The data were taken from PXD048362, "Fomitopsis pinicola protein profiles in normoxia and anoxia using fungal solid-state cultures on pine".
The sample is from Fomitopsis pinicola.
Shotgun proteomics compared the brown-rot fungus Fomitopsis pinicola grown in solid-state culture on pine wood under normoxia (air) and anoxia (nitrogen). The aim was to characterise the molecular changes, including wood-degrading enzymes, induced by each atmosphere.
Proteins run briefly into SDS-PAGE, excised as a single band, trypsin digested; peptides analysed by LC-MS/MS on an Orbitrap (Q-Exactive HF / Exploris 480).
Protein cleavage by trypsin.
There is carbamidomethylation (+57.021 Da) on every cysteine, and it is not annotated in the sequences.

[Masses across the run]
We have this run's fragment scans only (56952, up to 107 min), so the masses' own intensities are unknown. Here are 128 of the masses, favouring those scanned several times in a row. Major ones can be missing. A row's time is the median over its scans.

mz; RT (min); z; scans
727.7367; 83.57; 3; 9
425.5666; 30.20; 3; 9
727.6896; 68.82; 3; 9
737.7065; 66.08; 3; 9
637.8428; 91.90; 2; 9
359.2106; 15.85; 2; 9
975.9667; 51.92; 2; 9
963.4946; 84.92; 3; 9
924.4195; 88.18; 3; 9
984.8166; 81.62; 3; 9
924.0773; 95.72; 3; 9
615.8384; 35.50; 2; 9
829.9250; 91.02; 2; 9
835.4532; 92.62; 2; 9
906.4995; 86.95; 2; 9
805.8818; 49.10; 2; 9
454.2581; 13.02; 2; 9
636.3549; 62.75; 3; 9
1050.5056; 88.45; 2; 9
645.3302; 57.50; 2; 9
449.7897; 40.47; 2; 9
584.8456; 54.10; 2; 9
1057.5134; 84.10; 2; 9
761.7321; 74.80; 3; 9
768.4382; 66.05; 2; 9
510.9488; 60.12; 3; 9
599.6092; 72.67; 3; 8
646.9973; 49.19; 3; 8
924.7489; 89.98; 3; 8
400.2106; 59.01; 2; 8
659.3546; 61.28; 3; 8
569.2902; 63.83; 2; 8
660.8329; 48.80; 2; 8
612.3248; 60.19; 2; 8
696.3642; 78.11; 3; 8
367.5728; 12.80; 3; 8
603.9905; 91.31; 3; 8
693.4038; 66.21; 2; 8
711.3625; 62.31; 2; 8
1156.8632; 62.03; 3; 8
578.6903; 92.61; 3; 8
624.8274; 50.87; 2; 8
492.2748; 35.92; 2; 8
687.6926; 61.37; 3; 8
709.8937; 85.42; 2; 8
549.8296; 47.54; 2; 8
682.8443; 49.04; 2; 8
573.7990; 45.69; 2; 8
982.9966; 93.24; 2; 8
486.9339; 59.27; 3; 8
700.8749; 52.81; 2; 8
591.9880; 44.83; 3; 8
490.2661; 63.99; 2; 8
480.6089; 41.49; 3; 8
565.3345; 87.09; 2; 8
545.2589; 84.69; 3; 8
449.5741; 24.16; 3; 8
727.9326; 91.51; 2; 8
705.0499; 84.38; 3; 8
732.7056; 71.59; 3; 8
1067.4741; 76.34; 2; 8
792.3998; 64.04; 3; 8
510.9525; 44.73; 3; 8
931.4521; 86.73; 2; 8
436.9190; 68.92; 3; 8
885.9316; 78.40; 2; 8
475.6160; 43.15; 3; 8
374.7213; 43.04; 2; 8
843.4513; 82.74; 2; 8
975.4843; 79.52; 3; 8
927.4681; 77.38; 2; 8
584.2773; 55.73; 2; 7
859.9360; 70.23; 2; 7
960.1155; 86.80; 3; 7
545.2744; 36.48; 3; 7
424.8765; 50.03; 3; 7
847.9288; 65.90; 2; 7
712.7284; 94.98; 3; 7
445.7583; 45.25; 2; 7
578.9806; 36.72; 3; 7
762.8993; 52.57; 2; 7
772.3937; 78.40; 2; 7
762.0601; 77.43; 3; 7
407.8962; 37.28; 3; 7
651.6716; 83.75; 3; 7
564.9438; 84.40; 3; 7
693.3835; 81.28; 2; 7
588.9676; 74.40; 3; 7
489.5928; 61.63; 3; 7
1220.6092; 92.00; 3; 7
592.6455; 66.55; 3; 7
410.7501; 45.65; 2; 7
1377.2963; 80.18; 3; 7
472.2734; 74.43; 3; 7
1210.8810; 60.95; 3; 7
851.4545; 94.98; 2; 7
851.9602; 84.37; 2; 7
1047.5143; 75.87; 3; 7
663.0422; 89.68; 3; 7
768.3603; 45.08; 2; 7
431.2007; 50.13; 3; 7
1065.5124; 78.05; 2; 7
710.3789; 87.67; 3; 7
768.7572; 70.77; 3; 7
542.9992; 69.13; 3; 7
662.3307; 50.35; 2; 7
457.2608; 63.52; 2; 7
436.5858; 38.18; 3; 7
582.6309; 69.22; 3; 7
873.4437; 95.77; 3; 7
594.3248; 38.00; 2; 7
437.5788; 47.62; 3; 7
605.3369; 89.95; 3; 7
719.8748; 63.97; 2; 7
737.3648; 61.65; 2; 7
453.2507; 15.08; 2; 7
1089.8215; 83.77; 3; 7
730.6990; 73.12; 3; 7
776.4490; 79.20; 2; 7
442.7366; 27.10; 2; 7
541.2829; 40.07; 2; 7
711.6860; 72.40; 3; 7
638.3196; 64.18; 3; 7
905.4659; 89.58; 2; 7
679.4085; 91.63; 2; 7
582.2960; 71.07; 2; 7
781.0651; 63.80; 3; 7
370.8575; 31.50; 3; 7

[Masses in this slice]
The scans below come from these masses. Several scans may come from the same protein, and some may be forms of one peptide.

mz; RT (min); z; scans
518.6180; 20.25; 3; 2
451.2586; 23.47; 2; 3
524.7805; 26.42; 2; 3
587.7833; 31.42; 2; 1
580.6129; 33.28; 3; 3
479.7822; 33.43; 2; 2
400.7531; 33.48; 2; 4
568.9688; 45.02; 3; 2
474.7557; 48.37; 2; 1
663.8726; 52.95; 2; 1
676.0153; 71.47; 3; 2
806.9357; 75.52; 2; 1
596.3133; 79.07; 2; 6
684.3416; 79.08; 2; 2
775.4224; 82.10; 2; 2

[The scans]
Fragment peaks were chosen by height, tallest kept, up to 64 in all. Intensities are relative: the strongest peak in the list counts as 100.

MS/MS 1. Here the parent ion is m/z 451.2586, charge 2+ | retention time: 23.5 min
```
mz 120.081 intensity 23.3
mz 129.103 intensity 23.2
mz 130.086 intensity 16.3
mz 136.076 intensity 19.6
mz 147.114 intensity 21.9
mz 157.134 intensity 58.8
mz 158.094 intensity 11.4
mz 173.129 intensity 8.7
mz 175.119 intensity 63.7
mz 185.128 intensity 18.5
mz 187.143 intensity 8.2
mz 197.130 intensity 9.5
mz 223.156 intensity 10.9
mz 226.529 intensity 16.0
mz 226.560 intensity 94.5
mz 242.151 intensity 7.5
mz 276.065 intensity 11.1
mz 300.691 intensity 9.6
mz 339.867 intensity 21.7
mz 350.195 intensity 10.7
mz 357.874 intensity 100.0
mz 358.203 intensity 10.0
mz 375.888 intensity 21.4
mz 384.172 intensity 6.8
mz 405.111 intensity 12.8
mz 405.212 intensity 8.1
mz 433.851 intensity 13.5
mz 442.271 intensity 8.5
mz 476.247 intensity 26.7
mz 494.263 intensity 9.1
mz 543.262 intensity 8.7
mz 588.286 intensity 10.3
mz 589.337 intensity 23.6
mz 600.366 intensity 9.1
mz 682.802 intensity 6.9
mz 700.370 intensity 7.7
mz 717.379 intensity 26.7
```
What each peak is: y1 +R = 175.119; y3 +TE = 405.212; y4 +A = 476.247; y5 +I = 589.337; y6 +Q = 717.379; b2 +AI = 185.128; y1-NH3 = 158.094; y6-NH3 = 700.370; y6-H2O 2+ = 350.195; a2 = 157.134
ID: AIQIATER
Posterior probability: 99%
Source protein: Pyrroline-5-carboxylate reductase (FOMPIDRAFT_1155032, S8ETQ1, Fomitopsis schrenkii)

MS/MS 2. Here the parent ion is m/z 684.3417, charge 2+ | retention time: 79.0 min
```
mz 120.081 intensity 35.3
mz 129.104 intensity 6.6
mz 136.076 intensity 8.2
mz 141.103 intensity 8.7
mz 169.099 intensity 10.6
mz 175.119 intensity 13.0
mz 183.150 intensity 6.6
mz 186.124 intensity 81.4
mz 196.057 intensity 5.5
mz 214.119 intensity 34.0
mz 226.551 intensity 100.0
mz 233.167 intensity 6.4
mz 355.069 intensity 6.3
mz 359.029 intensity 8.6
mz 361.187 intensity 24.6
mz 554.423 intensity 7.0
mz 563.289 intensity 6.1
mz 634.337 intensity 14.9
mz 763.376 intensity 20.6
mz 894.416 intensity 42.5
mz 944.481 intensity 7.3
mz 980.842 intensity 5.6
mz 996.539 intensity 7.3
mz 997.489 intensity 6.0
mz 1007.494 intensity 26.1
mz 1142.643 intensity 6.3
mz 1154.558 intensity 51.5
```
What each peak is: y1 +R = 175.119; y4 +TWT = 563.289; y5 +A = 634.337; y6 +E = 763.376; y7 +M = 894.416; y8 +L = 1007.494; y9 +F = 1154.558; b2 +NV = 214.119; b3 +F = 361.187; a2 = 186.124; imm. F = 120.081
ID: NVFLMEATWTR
Posterior probability: 99%
Source protein: D-xylose 1-dehydrogenase (NADP(+), D-xylono-1,5-lactone-forming) (FOMPIDRAFT_153473, S8G5G5, Fomitopsis schrenkii)

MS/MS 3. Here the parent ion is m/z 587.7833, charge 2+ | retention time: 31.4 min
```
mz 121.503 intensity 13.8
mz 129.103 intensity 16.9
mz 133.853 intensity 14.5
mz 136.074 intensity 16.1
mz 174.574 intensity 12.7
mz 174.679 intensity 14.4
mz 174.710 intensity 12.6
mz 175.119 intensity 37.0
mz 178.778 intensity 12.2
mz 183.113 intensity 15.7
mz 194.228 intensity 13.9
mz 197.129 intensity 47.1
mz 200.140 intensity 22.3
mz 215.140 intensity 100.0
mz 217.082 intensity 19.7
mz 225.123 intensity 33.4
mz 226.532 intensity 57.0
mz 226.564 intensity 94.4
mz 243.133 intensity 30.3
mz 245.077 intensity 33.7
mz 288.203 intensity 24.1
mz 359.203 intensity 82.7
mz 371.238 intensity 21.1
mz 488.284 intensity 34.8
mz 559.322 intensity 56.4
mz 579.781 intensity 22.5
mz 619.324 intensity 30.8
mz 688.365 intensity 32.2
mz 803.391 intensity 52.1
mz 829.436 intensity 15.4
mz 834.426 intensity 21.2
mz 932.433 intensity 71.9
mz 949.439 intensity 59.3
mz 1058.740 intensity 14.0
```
What each peak is: y1 +R = 175.119; y3 +PS = 359.203; y5 +SL = 559.322; y6 +E = 688.365; y7 +D = 803.391; y8 +E = 932.433; b2 +EL = 243.133; b2-H2O = 225.123; a2 = 215.140; internal ES = 217.082; internal ED = 245.077
ID: ELEDESLPSR
Posterior probability: 99%
Source protein: Pyrroline-5-carboxylate reductase (FOMPIDRAFT_1155032, S8ETQ1, Fomitopsis schrenkii)

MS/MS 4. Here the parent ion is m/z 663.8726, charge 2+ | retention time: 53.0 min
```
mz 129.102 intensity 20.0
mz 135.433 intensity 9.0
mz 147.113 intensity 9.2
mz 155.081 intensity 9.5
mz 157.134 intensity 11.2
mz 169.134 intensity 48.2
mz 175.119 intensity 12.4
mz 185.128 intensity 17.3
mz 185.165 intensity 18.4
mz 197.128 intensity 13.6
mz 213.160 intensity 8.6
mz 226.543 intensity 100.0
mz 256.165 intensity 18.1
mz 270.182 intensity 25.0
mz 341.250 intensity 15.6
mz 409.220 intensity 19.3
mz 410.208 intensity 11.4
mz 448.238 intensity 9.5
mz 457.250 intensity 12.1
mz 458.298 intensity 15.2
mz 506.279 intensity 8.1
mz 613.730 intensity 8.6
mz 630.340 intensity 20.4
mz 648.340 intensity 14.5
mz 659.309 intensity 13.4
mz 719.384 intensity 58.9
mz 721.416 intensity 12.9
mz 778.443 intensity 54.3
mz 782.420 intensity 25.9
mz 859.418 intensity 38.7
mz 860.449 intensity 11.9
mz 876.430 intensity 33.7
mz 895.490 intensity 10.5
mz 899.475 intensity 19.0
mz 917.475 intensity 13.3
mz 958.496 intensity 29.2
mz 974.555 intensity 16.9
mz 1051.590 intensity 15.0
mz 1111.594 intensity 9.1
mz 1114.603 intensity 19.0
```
What each peak is: y1 +R = 175.119; y4 +QPG = 457.250; y6 +SD = 659.309; y8 +SI = 859.418; y9 +V = 958.496; y11 +GV = 1114.603; b2 +VL = 213.160; b3 +G = 270.182; a2 = 185.165; internal GVV = 256.165
ID: VLGVVSISDQPGR
Posterior probability: 99%
Source protein: Aminoglycoside phosphotransferase domain-containing protein (FOMPIDRAFT_1019415, S8F0Y1, Fomitopsis schrenkii)

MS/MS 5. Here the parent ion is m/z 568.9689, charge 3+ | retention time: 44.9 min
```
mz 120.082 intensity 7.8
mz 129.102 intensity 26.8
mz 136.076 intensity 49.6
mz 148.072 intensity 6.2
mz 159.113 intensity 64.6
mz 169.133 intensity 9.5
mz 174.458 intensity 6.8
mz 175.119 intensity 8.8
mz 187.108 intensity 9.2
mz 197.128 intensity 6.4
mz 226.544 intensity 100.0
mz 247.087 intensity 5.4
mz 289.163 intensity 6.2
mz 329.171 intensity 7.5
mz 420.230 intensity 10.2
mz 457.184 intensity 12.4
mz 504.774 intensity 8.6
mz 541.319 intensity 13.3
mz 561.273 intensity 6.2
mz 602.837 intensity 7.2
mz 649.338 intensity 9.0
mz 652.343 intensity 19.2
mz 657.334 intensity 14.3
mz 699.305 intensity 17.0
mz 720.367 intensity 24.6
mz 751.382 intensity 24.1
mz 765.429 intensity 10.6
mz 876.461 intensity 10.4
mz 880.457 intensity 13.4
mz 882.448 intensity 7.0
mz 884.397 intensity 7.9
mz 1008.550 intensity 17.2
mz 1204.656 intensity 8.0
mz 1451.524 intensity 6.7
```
What each peak is: y1 +R = 175.119; y2 +N = 289.163; y5 +SYL = 652.343; y6 +L = 765.429; y7 +D = 880.457; y8 +K = 1008.550; y8 2+ = 504.774; y10 +PV = 1204.656; y10 2+ = 602.837; b2 +SV = 187.108; y13-NH3 2+ = 751.382; a2 = 159.113; internal PV-CO = 169.133; internal PV = 197.128; imm. Y = 136.076
ID: SVQGEPVKDLSYLNR
Posterior probability: 99%
Source protein: Mitochondrial import inner membrane translocase subunit TIM50 (FOMPIDRAFT_1022839, S8EGW2, Fomitopsis schrenkii)

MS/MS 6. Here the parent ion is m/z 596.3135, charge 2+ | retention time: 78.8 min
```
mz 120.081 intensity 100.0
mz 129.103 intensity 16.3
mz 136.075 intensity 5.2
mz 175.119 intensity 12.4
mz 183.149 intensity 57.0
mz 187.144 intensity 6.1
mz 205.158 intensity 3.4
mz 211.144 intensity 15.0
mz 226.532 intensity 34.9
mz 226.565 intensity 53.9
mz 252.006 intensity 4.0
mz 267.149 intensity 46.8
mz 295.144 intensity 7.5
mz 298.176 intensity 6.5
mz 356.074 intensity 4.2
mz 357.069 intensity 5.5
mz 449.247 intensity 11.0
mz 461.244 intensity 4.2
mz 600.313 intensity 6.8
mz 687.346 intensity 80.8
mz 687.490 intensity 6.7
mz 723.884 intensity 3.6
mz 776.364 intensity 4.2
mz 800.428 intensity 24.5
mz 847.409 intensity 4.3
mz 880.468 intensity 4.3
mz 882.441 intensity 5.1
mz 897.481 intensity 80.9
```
What each peak is: y1 +R = 175.119; y4 +YYV = 600.313; y5 +S = 687.346; y6 +I = 800.428; y7 +P = 897.481; y7 2+ = 449.247; b2 +FF = 295.144; a2 = 267.149; internal PI-CO = 183.149; internal PI = 211.144; internal PIS = 298.176; imm. F = 120.081; imm. Y = 136.075
ID: FFPISYYVR
Posterior probability: 99%
Source protein: D-xylose 1-dehydrogenase (NADP(+), D-xylono-1,5-lactone-forming) (FOMPIDRAFT_153473, S8G5G5, Fomitopsis schrenkii)

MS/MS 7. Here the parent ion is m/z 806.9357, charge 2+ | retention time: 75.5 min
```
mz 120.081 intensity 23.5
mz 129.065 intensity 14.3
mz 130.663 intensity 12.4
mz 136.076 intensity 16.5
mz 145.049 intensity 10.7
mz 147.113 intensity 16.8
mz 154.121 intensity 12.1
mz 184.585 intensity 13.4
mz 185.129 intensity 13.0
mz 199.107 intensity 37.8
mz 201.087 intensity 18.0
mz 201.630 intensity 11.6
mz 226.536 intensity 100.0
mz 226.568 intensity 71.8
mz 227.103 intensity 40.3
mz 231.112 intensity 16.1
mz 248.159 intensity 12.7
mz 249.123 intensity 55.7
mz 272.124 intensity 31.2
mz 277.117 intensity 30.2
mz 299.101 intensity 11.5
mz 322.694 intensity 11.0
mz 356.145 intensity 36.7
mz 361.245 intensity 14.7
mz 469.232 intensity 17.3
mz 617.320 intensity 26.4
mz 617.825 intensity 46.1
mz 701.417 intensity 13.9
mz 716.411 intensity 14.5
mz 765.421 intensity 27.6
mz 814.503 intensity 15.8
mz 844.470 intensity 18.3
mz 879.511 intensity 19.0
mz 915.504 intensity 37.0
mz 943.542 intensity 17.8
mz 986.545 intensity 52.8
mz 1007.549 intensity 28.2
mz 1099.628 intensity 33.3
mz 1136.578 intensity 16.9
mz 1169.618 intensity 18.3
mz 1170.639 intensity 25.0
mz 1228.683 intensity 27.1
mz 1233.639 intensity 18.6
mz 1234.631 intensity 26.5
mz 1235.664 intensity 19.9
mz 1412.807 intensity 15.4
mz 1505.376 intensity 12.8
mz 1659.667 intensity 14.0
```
What each peak is: y7 = 716.411; y8 +Q = 844.470; y9 +A = 915.504; y10 +A = 986.545; y11 +L = 1099.628; y12 +E = 1228.683; y14 +AL = 1412.807; b2 +AE = 201.087; b3 +A = 272.124
ID: AEALELAAQTLQGAAR
Posterior probability: 99%
Source protein: Pyrroline-5-carboxylate reductase (FOMPIDRAFT_1155032, S8ETQ1, Fomitopsis schrenkii)

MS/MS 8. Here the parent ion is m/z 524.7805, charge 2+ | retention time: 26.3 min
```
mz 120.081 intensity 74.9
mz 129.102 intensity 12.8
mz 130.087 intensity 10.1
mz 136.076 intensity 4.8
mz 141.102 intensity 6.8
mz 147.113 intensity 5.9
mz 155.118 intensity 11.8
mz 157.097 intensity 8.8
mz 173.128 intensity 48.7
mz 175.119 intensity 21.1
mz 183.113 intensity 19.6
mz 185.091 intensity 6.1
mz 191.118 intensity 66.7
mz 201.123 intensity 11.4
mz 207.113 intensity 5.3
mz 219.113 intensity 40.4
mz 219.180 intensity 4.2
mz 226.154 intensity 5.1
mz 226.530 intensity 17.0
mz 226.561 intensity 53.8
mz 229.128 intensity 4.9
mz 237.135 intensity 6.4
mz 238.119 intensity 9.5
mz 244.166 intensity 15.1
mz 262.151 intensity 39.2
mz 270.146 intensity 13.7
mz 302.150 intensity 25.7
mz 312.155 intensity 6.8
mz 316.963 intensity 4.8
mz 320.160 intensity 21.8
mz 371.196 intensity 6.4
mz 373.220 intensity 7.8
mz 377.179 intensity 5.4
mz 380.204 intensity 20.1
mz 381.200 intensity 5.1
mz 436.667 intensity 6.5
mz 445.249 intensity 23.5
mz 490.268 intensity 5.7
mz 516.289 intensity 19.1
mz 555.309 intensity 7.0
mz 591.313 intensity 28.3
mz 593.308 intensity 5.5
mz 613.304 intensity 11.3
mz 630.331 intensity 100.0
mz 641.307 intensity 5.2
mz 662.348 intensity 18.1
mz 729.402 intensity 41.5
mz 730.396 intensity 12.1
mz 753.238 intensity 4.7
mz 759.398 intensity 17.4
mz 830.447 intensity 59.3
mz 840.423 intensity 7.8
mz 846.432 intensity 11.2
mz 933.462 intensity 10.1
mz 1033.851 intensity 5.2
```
What each peak is: y1 +R = 175.119; y4 +AQA = 445.249; y5 +A = 516.289; y6 +N = 630.331; y7 +V = 729.402; y8 +T = 830.447; b2 +AF = 219.113; b3 +T = 320.160; y2-NH3 = 229.128; y6-NH3 = 613.304; b3-H2O = 302.150; a2 = 191.118; internal TV-CO = 173.128; internal TV-H2O = 183.113; internal TV = 201.123; imm. F = 120.081
ID: AFTVNAAQAR
Posterior probability: 99%
Source protein: D-xylose 1-dehydrogenase (NADP(+), D-xylono-1,5-lactone-forming) (FOMPIDRAFT_153473, S8G5G5, Fomitopsis schrenkii)

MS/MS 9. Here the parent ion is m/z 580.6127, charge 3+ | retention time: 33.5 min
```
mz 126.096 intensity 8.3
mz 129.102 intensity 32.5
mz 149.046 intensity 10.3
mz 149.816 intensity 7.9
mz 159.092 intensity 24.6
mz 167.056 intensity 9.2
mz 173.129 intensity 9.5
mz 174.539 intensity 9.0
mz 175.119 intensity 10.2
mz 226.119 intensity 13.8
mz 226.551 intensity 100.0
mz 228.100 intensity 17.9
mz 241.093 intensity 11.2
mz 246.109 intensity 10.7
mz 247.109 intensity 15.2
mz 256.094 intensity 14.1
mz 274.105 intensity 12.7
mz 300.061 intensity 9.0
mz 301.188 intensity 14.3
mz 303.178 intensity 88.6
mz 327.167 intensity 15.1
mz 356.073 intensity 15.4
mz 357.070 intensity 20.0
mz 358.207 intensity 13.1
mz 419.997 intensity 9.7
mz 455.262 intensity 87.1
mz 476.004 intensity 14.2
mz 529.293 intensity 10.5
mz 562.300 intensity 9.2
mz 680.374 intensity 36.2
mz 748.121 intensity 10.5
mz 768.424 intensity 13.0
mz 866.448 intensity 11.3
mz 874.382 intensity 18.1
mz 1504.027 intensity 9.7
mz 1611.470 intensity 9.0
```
What each peak is: y3 +PGK = 301.188; y4 +G = 358.207; y5 +P = 455.262; y7 +PQ = 680.374; y8 +W = 866.448; y10 2+ +KE = 562.300; b3 +DGT = 274.105; b8 = 874.382; y1-H2O = 129.102; b3-H2O = 256.094; a3 = 246.109; imm. W = 159.092
ID: DGTVEDKEWPQPGPGK
Posterior probability: 90%
Source protein: D-xylose 1-dehydrogenase (NADP(+), D-xylono-1,5-lactone-forming) (FOMPIDRAFT_153473, S8G5G5, Fomitopsis schrenkii)

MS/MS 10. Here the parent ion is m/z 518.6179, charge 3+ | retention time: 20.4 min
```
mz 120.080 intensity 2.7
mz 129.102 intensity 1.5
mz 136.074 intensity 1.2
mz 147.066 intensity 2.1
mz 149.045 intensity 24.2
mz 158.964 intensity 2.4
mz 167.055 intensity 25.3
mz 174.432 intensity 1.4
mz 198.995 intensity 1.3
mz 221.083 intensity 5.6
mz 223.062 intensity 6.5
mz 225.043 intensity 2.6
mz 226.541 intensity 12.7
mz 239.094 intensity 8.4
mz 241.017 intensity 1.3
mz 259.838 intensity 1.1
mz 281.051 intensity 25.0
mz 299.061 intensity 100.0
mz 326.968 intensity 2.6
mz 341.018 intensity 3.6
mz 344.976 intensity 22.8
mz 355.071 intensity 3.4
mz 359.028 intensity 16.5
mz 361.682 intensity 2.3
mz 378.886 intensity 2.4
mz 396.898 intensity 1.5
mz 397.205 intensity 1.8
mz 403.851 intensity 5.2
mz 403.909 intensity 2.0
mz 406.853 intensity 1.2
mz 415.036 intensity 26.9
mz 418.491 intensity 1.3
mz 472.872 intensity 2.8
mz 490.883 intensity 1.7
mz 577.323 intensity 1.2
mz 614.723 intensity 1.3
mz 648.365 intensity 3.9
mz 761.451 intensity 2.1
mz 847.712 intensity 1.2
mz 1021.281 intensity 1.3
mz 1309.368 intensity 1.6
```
What each peak is: y5 = 577.323; y6 +A = 648.365; y7 +I = 761.451; b7 2+ = 361.682; b8 2+ +A = 397.205
ID: AGNKDVHAIATTSLR
Posterior probability: 90%
Source protein: D-xylose 1-dehydrogenase (NADP(+), D-xylono-1,5-lactone-forming) (FOMPIDRAFT_153473, S8G5G5, Fomitopsis schrenkii)

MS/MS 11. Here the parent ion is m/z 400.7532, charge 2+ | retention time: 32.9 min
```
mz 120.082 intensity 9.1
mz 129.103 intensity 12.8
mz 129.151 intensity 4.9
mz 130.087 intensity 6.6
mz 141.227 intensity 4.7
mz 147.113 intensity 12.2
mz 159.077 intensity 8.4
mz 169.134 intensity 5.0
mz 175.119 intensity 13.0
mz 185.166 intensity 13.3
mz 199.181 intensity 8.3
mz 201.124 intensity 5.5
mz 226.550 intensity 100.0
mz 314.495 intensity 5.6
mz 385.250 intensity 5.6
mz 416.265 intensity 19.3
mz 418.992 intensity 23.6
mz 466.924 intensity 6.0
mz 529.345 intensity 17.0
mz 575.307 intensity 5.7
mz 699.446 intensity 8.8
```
What each peak is: y1 +R = 175.119; y3 +LQ = 416.265; y4 +I = 529.345; y6 +GL = 699.446; b2 +TG = 159.077; b4 +LI = 385.250
ID: TGLILQR
Posterior probability: 90%
Source protein: Aminoglycoside phosphotransferase domain-containing protein (FOMPIDRAFT_1019415, S8F0Y1, Fomitopsis schrenkii)

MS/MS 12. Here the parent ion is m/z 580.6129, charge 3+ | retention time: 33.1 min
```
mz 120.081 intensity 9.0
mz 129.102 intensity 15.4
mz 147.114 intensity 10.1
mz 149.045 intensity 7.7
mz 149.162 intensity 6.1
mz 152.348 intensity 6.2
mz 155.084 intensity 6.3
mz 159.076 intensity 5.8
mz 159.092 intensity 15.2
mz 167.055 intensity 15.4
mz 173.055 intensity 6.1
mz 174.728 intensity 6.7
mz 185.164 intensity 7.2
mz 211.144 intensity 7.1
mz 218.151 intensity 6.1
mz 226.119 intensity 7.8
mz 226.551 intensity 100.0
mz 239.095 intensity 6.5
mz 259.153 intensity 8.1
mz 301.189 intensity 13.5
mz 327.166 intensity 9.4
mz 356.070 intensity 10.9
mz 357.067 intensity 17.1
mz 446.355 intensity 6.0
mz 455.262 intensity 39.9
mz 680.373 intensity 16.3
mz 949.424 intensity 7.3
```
Same precursor as scan 9 and at about the same time. Recurring here: that scan's y3, y5 and y7.
What each peak is: y1 +K = 147.114; y3 +PG = 301.189; y5 +PG = 455.262; y7 +PQ = 680.373; b2 +DG = 173.055; y1-H2O = 129.102; imm. W = 159.092
ID: DGTVEDKEWPQPGPGK
Posterior probability: 90%
Source protein: D-xylose 1-dehydrogenase (NADP(+), D-xylono-1,5-lactone-forming) (FOMPIDRAFT_153473, S8G5G5, Fomitopsis schrenkii)

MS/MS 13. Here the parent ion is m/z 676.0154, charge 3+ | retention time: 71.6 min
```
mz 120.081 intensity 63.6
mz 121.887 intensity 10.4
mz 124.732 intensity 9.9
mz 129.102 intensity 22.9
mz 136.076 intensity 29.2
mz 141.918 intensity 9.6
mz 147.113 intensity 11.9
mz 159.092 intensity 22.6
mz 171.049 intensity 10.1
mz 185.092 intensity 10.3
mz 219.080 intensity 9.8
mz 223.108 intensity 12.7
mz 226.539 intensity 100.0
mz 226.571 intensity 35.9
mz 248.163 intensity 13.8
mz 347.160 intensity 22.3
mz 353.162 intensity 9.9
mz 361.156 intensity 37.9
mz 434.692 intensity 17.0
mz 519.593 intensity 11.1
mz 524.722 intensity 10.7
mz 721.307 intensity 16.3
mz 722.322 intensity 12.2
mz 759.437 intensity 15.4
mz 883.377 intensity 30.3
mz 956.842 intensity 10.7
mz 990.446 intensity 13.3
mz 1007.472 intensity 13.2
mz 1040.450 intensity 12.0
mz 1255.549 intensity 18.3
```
What each peak is: no ion series assigned
ID: unknown

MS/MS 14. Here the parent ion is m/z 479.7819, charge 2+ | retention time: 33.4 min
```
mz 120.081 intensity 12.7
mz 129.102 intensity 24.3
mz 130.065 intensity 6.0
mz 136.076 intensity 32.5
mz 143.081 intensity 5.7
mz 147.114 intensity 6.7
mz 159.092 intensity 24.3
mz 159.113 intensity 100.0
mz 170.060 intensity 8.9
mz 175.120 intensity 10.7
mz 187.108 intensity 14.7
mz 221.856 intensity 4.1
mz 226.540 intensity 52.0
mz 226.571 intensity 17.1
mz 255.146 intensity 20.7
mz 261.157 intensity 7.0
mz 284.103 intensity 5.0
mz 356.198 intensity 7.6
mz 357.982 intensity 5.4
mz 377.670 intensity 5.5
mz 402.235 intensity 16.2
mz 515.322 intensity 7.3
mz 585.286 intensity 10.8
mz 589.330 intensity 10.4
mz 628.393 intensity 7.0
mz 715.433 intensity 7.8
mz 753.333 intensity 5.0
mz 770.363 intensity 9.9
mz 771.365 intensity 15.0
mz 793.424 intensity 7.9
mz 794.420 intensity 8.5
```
What each peak is: y1 +K = 147.114; y4 +PSA = 402.235; y5 +L = 515.322; y6 +L = 628.393; y7 +S = 715.433; b2 +AA = 143.081; y1-H2O = 129.102
ID: AATSLLPSAK
Posterior probability: 90%
Source protein: Pyrroline-5-carboxylate reductase (FOMPIDRAFT_1155032, S8ETQ1, Fomitopsis schrenkii)

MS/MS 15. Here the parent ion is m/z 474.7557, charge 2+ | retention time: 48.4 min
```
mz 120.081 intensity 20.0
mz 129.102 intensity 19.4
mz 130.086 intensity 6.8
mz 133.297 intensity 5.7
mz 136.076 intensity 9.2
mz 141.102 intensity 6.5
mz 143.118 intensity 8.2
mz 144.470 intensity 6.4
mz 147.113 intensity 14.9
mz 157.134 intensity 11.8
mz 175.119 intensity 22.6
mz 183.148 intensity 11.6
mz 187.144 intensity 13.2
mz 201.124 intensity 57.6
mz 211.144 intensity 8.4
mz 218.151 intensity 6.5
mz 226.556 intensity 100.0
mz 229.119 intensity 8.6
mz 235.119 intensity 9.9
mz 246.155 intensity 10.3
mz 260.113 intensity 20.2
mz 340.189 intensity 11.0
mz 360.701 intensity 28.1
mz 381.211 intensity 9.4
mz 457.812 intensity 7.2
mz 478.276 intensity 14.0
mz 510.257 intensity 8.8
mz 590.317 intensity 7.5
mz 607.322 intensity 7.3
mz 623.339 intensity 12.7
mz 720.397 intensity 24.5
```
What each peak is: y1 +K = 147.113; y2 +A = 218.151; y3 +Y = 381.211; y4 +E = 510.257; y5 +L = 623.339; y6 +P = 720.397; y6 2+ = 360.701; b2 +DI = 229.119; y1-H2O = 129.102; y1-NH3 = 130.086; a2 = 201.124; internal PLE = 340.189; imm. Y = 136.076
ID: DIPLEYAK
Posterior probability: 99%
Source protein: Mitochondrial import inner membrane translocase subunit TIM50 (FOMPIDRAFT_1022839, S8EGW2, Fomitopsis schrenkii)

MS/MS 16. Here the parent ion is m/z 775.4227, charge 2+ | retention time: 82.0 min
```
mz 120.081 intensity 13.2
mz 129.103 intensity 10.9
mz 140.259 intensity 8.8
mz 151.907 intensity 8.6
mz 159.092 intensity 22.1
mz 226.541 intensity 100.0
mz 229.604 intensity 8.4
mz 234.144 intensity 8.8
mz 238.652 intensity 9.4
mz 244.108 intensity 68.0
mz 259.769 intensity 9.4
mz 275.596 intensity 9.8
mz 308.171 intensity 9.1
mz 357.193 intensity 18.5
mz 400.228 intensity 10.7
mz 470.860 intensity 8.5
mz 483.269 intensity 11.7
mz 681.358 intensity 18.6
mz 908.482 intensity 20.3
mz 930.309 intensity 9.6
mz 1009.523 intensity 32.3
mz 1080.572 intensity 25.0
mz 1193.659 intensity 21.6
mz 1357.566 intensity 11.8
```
What each peak is: y2 +SK = 234.144; y6 = 681.358; y9 +GGI = 908.482; y10 +T = 1009.523; y11 +A = 1080.572; y12 +L = 1193.659; b2 +WG = 244.108; b3 +I = 357.193; y1-H2O = 129.103; imm. F = 120.081; imm. W = 159.092
ID: WGILATGGIAQTFSK
Posterior probability: 99%
Source protein: D-xylose 1-dehydrogenase (NADP(+), D-xylono-1,5-lactone-forming) (FOMPIDRAFT_153473, S8G5G5, Fomitopsis schrenkii)

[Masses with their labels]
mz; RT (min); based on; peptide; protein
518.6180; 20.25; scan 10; AGNKDVHAIATTSLR; D-xylose 1-dehydrogenase (NADP(+), D-xylono-1,5-lactone-forming) (S8G5G5)
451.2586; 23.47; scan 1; AIQIATER; Pyrroline-5-carboxylate reductase (S8ETQ1)
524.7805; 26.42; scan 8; AFTVNAAQAR; D-xylose 1-dehydrogenase (NADP(+), D-xylono-1,5-lactone-forming) (S8G5G5)
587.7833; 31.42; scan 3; ELEDESLPSR; Pyrroline-5-carboxylate reductase (S8ETQ1)
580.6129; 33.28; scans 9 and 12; DGTVEDKEWPQPGPGK; D-xylose 1-dehydrogenase (NADP(+), D-xylono-1,5-lactone-forming) (S8G5G5)
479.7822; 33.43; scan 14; AATSLLPSAK; Pyrroline-5-carboxylate reductase (S8ETQ1)
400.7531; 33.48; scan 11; TGLILQR; Aminoglycoside phosphotransferase domain-containing protein (S8F0Y1)
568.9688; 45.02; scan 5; SVQGEPVKDLSYLNR; Mitochondrial import inner membrane translocase subunit TIM50 (S8EGW2)
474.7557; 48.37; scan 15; DIPLEYAK; Mitochondrial import inner membrane translocase subunit TIM50 (S8EGW2)
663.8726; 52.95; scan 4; VLGVVSISDQPGR; Aminoglycoside phosphotransferase domain-containing protein (S8F0Y1)
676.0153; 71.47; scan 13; no label; -
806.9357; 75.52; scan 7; AEALELAAQTLQGAAR; Pyrroline-5-carboxylate reductase (S8ETQ1)
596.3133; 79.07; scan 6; FFPISYYVR; D-xylose 1-dehydrogenase (NADP(+), D-xylono-1,5-lactone-forming) (S8G5G5)
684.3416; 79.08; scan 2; NVFLMEATWTR; D-xylose 1-dehydrogenase (NADP(+), D-xylono-1,5-lactone-forming) (S8G5G5)
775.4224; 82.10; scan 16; WGILATGGIAQTFSK; D-xylose 1-dehydrogenase (NADP(+), D-xylono-1,5-lactone-forming) (S8G5G5)

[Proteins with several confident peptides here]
- Scans 1, 3, 7 and 14: 4 peptides of Pyrroline-5-carboxylate reductase (FOMPIDRAFT_1155032, S8ETQ1, Fomitopsis schrenkii). These scans cover residues 29-38, 51-60, 240-255 and 297-304 of its 314 residues.
- Scans 2, 6, 8, 9, 10, 12 and 16: 6 peptides of D-xylose 1-dehydrogenase (NADP(+), D-xylono-1,5-lactone-forming) (FOMPIDRAFT_153473, S8G5G5, Fomitopsis schrenkii). These scans cover residues 9-23, 112-121, 131-150, 250-264 and 306-321 of its 399 residues.
- Scans 4 and 11: 2 peptides of Aminoglycoside phosphotransferase domain-containing protein (FOMPIDRAFT_1019415, S8F0Y1, Fomitopsis schrenkii). These scans cover residues 76-95 of its 314 residues.
- Scans 5 and 15: 2 peptides of Mitochondrial import inner membrane translocase subunit TIM50 (FOMPIDRAFT_1022839, S8EGW2, Fomitopsis schrenkii). These scans cover residues 158-172 and 238-245 of its 376 residues.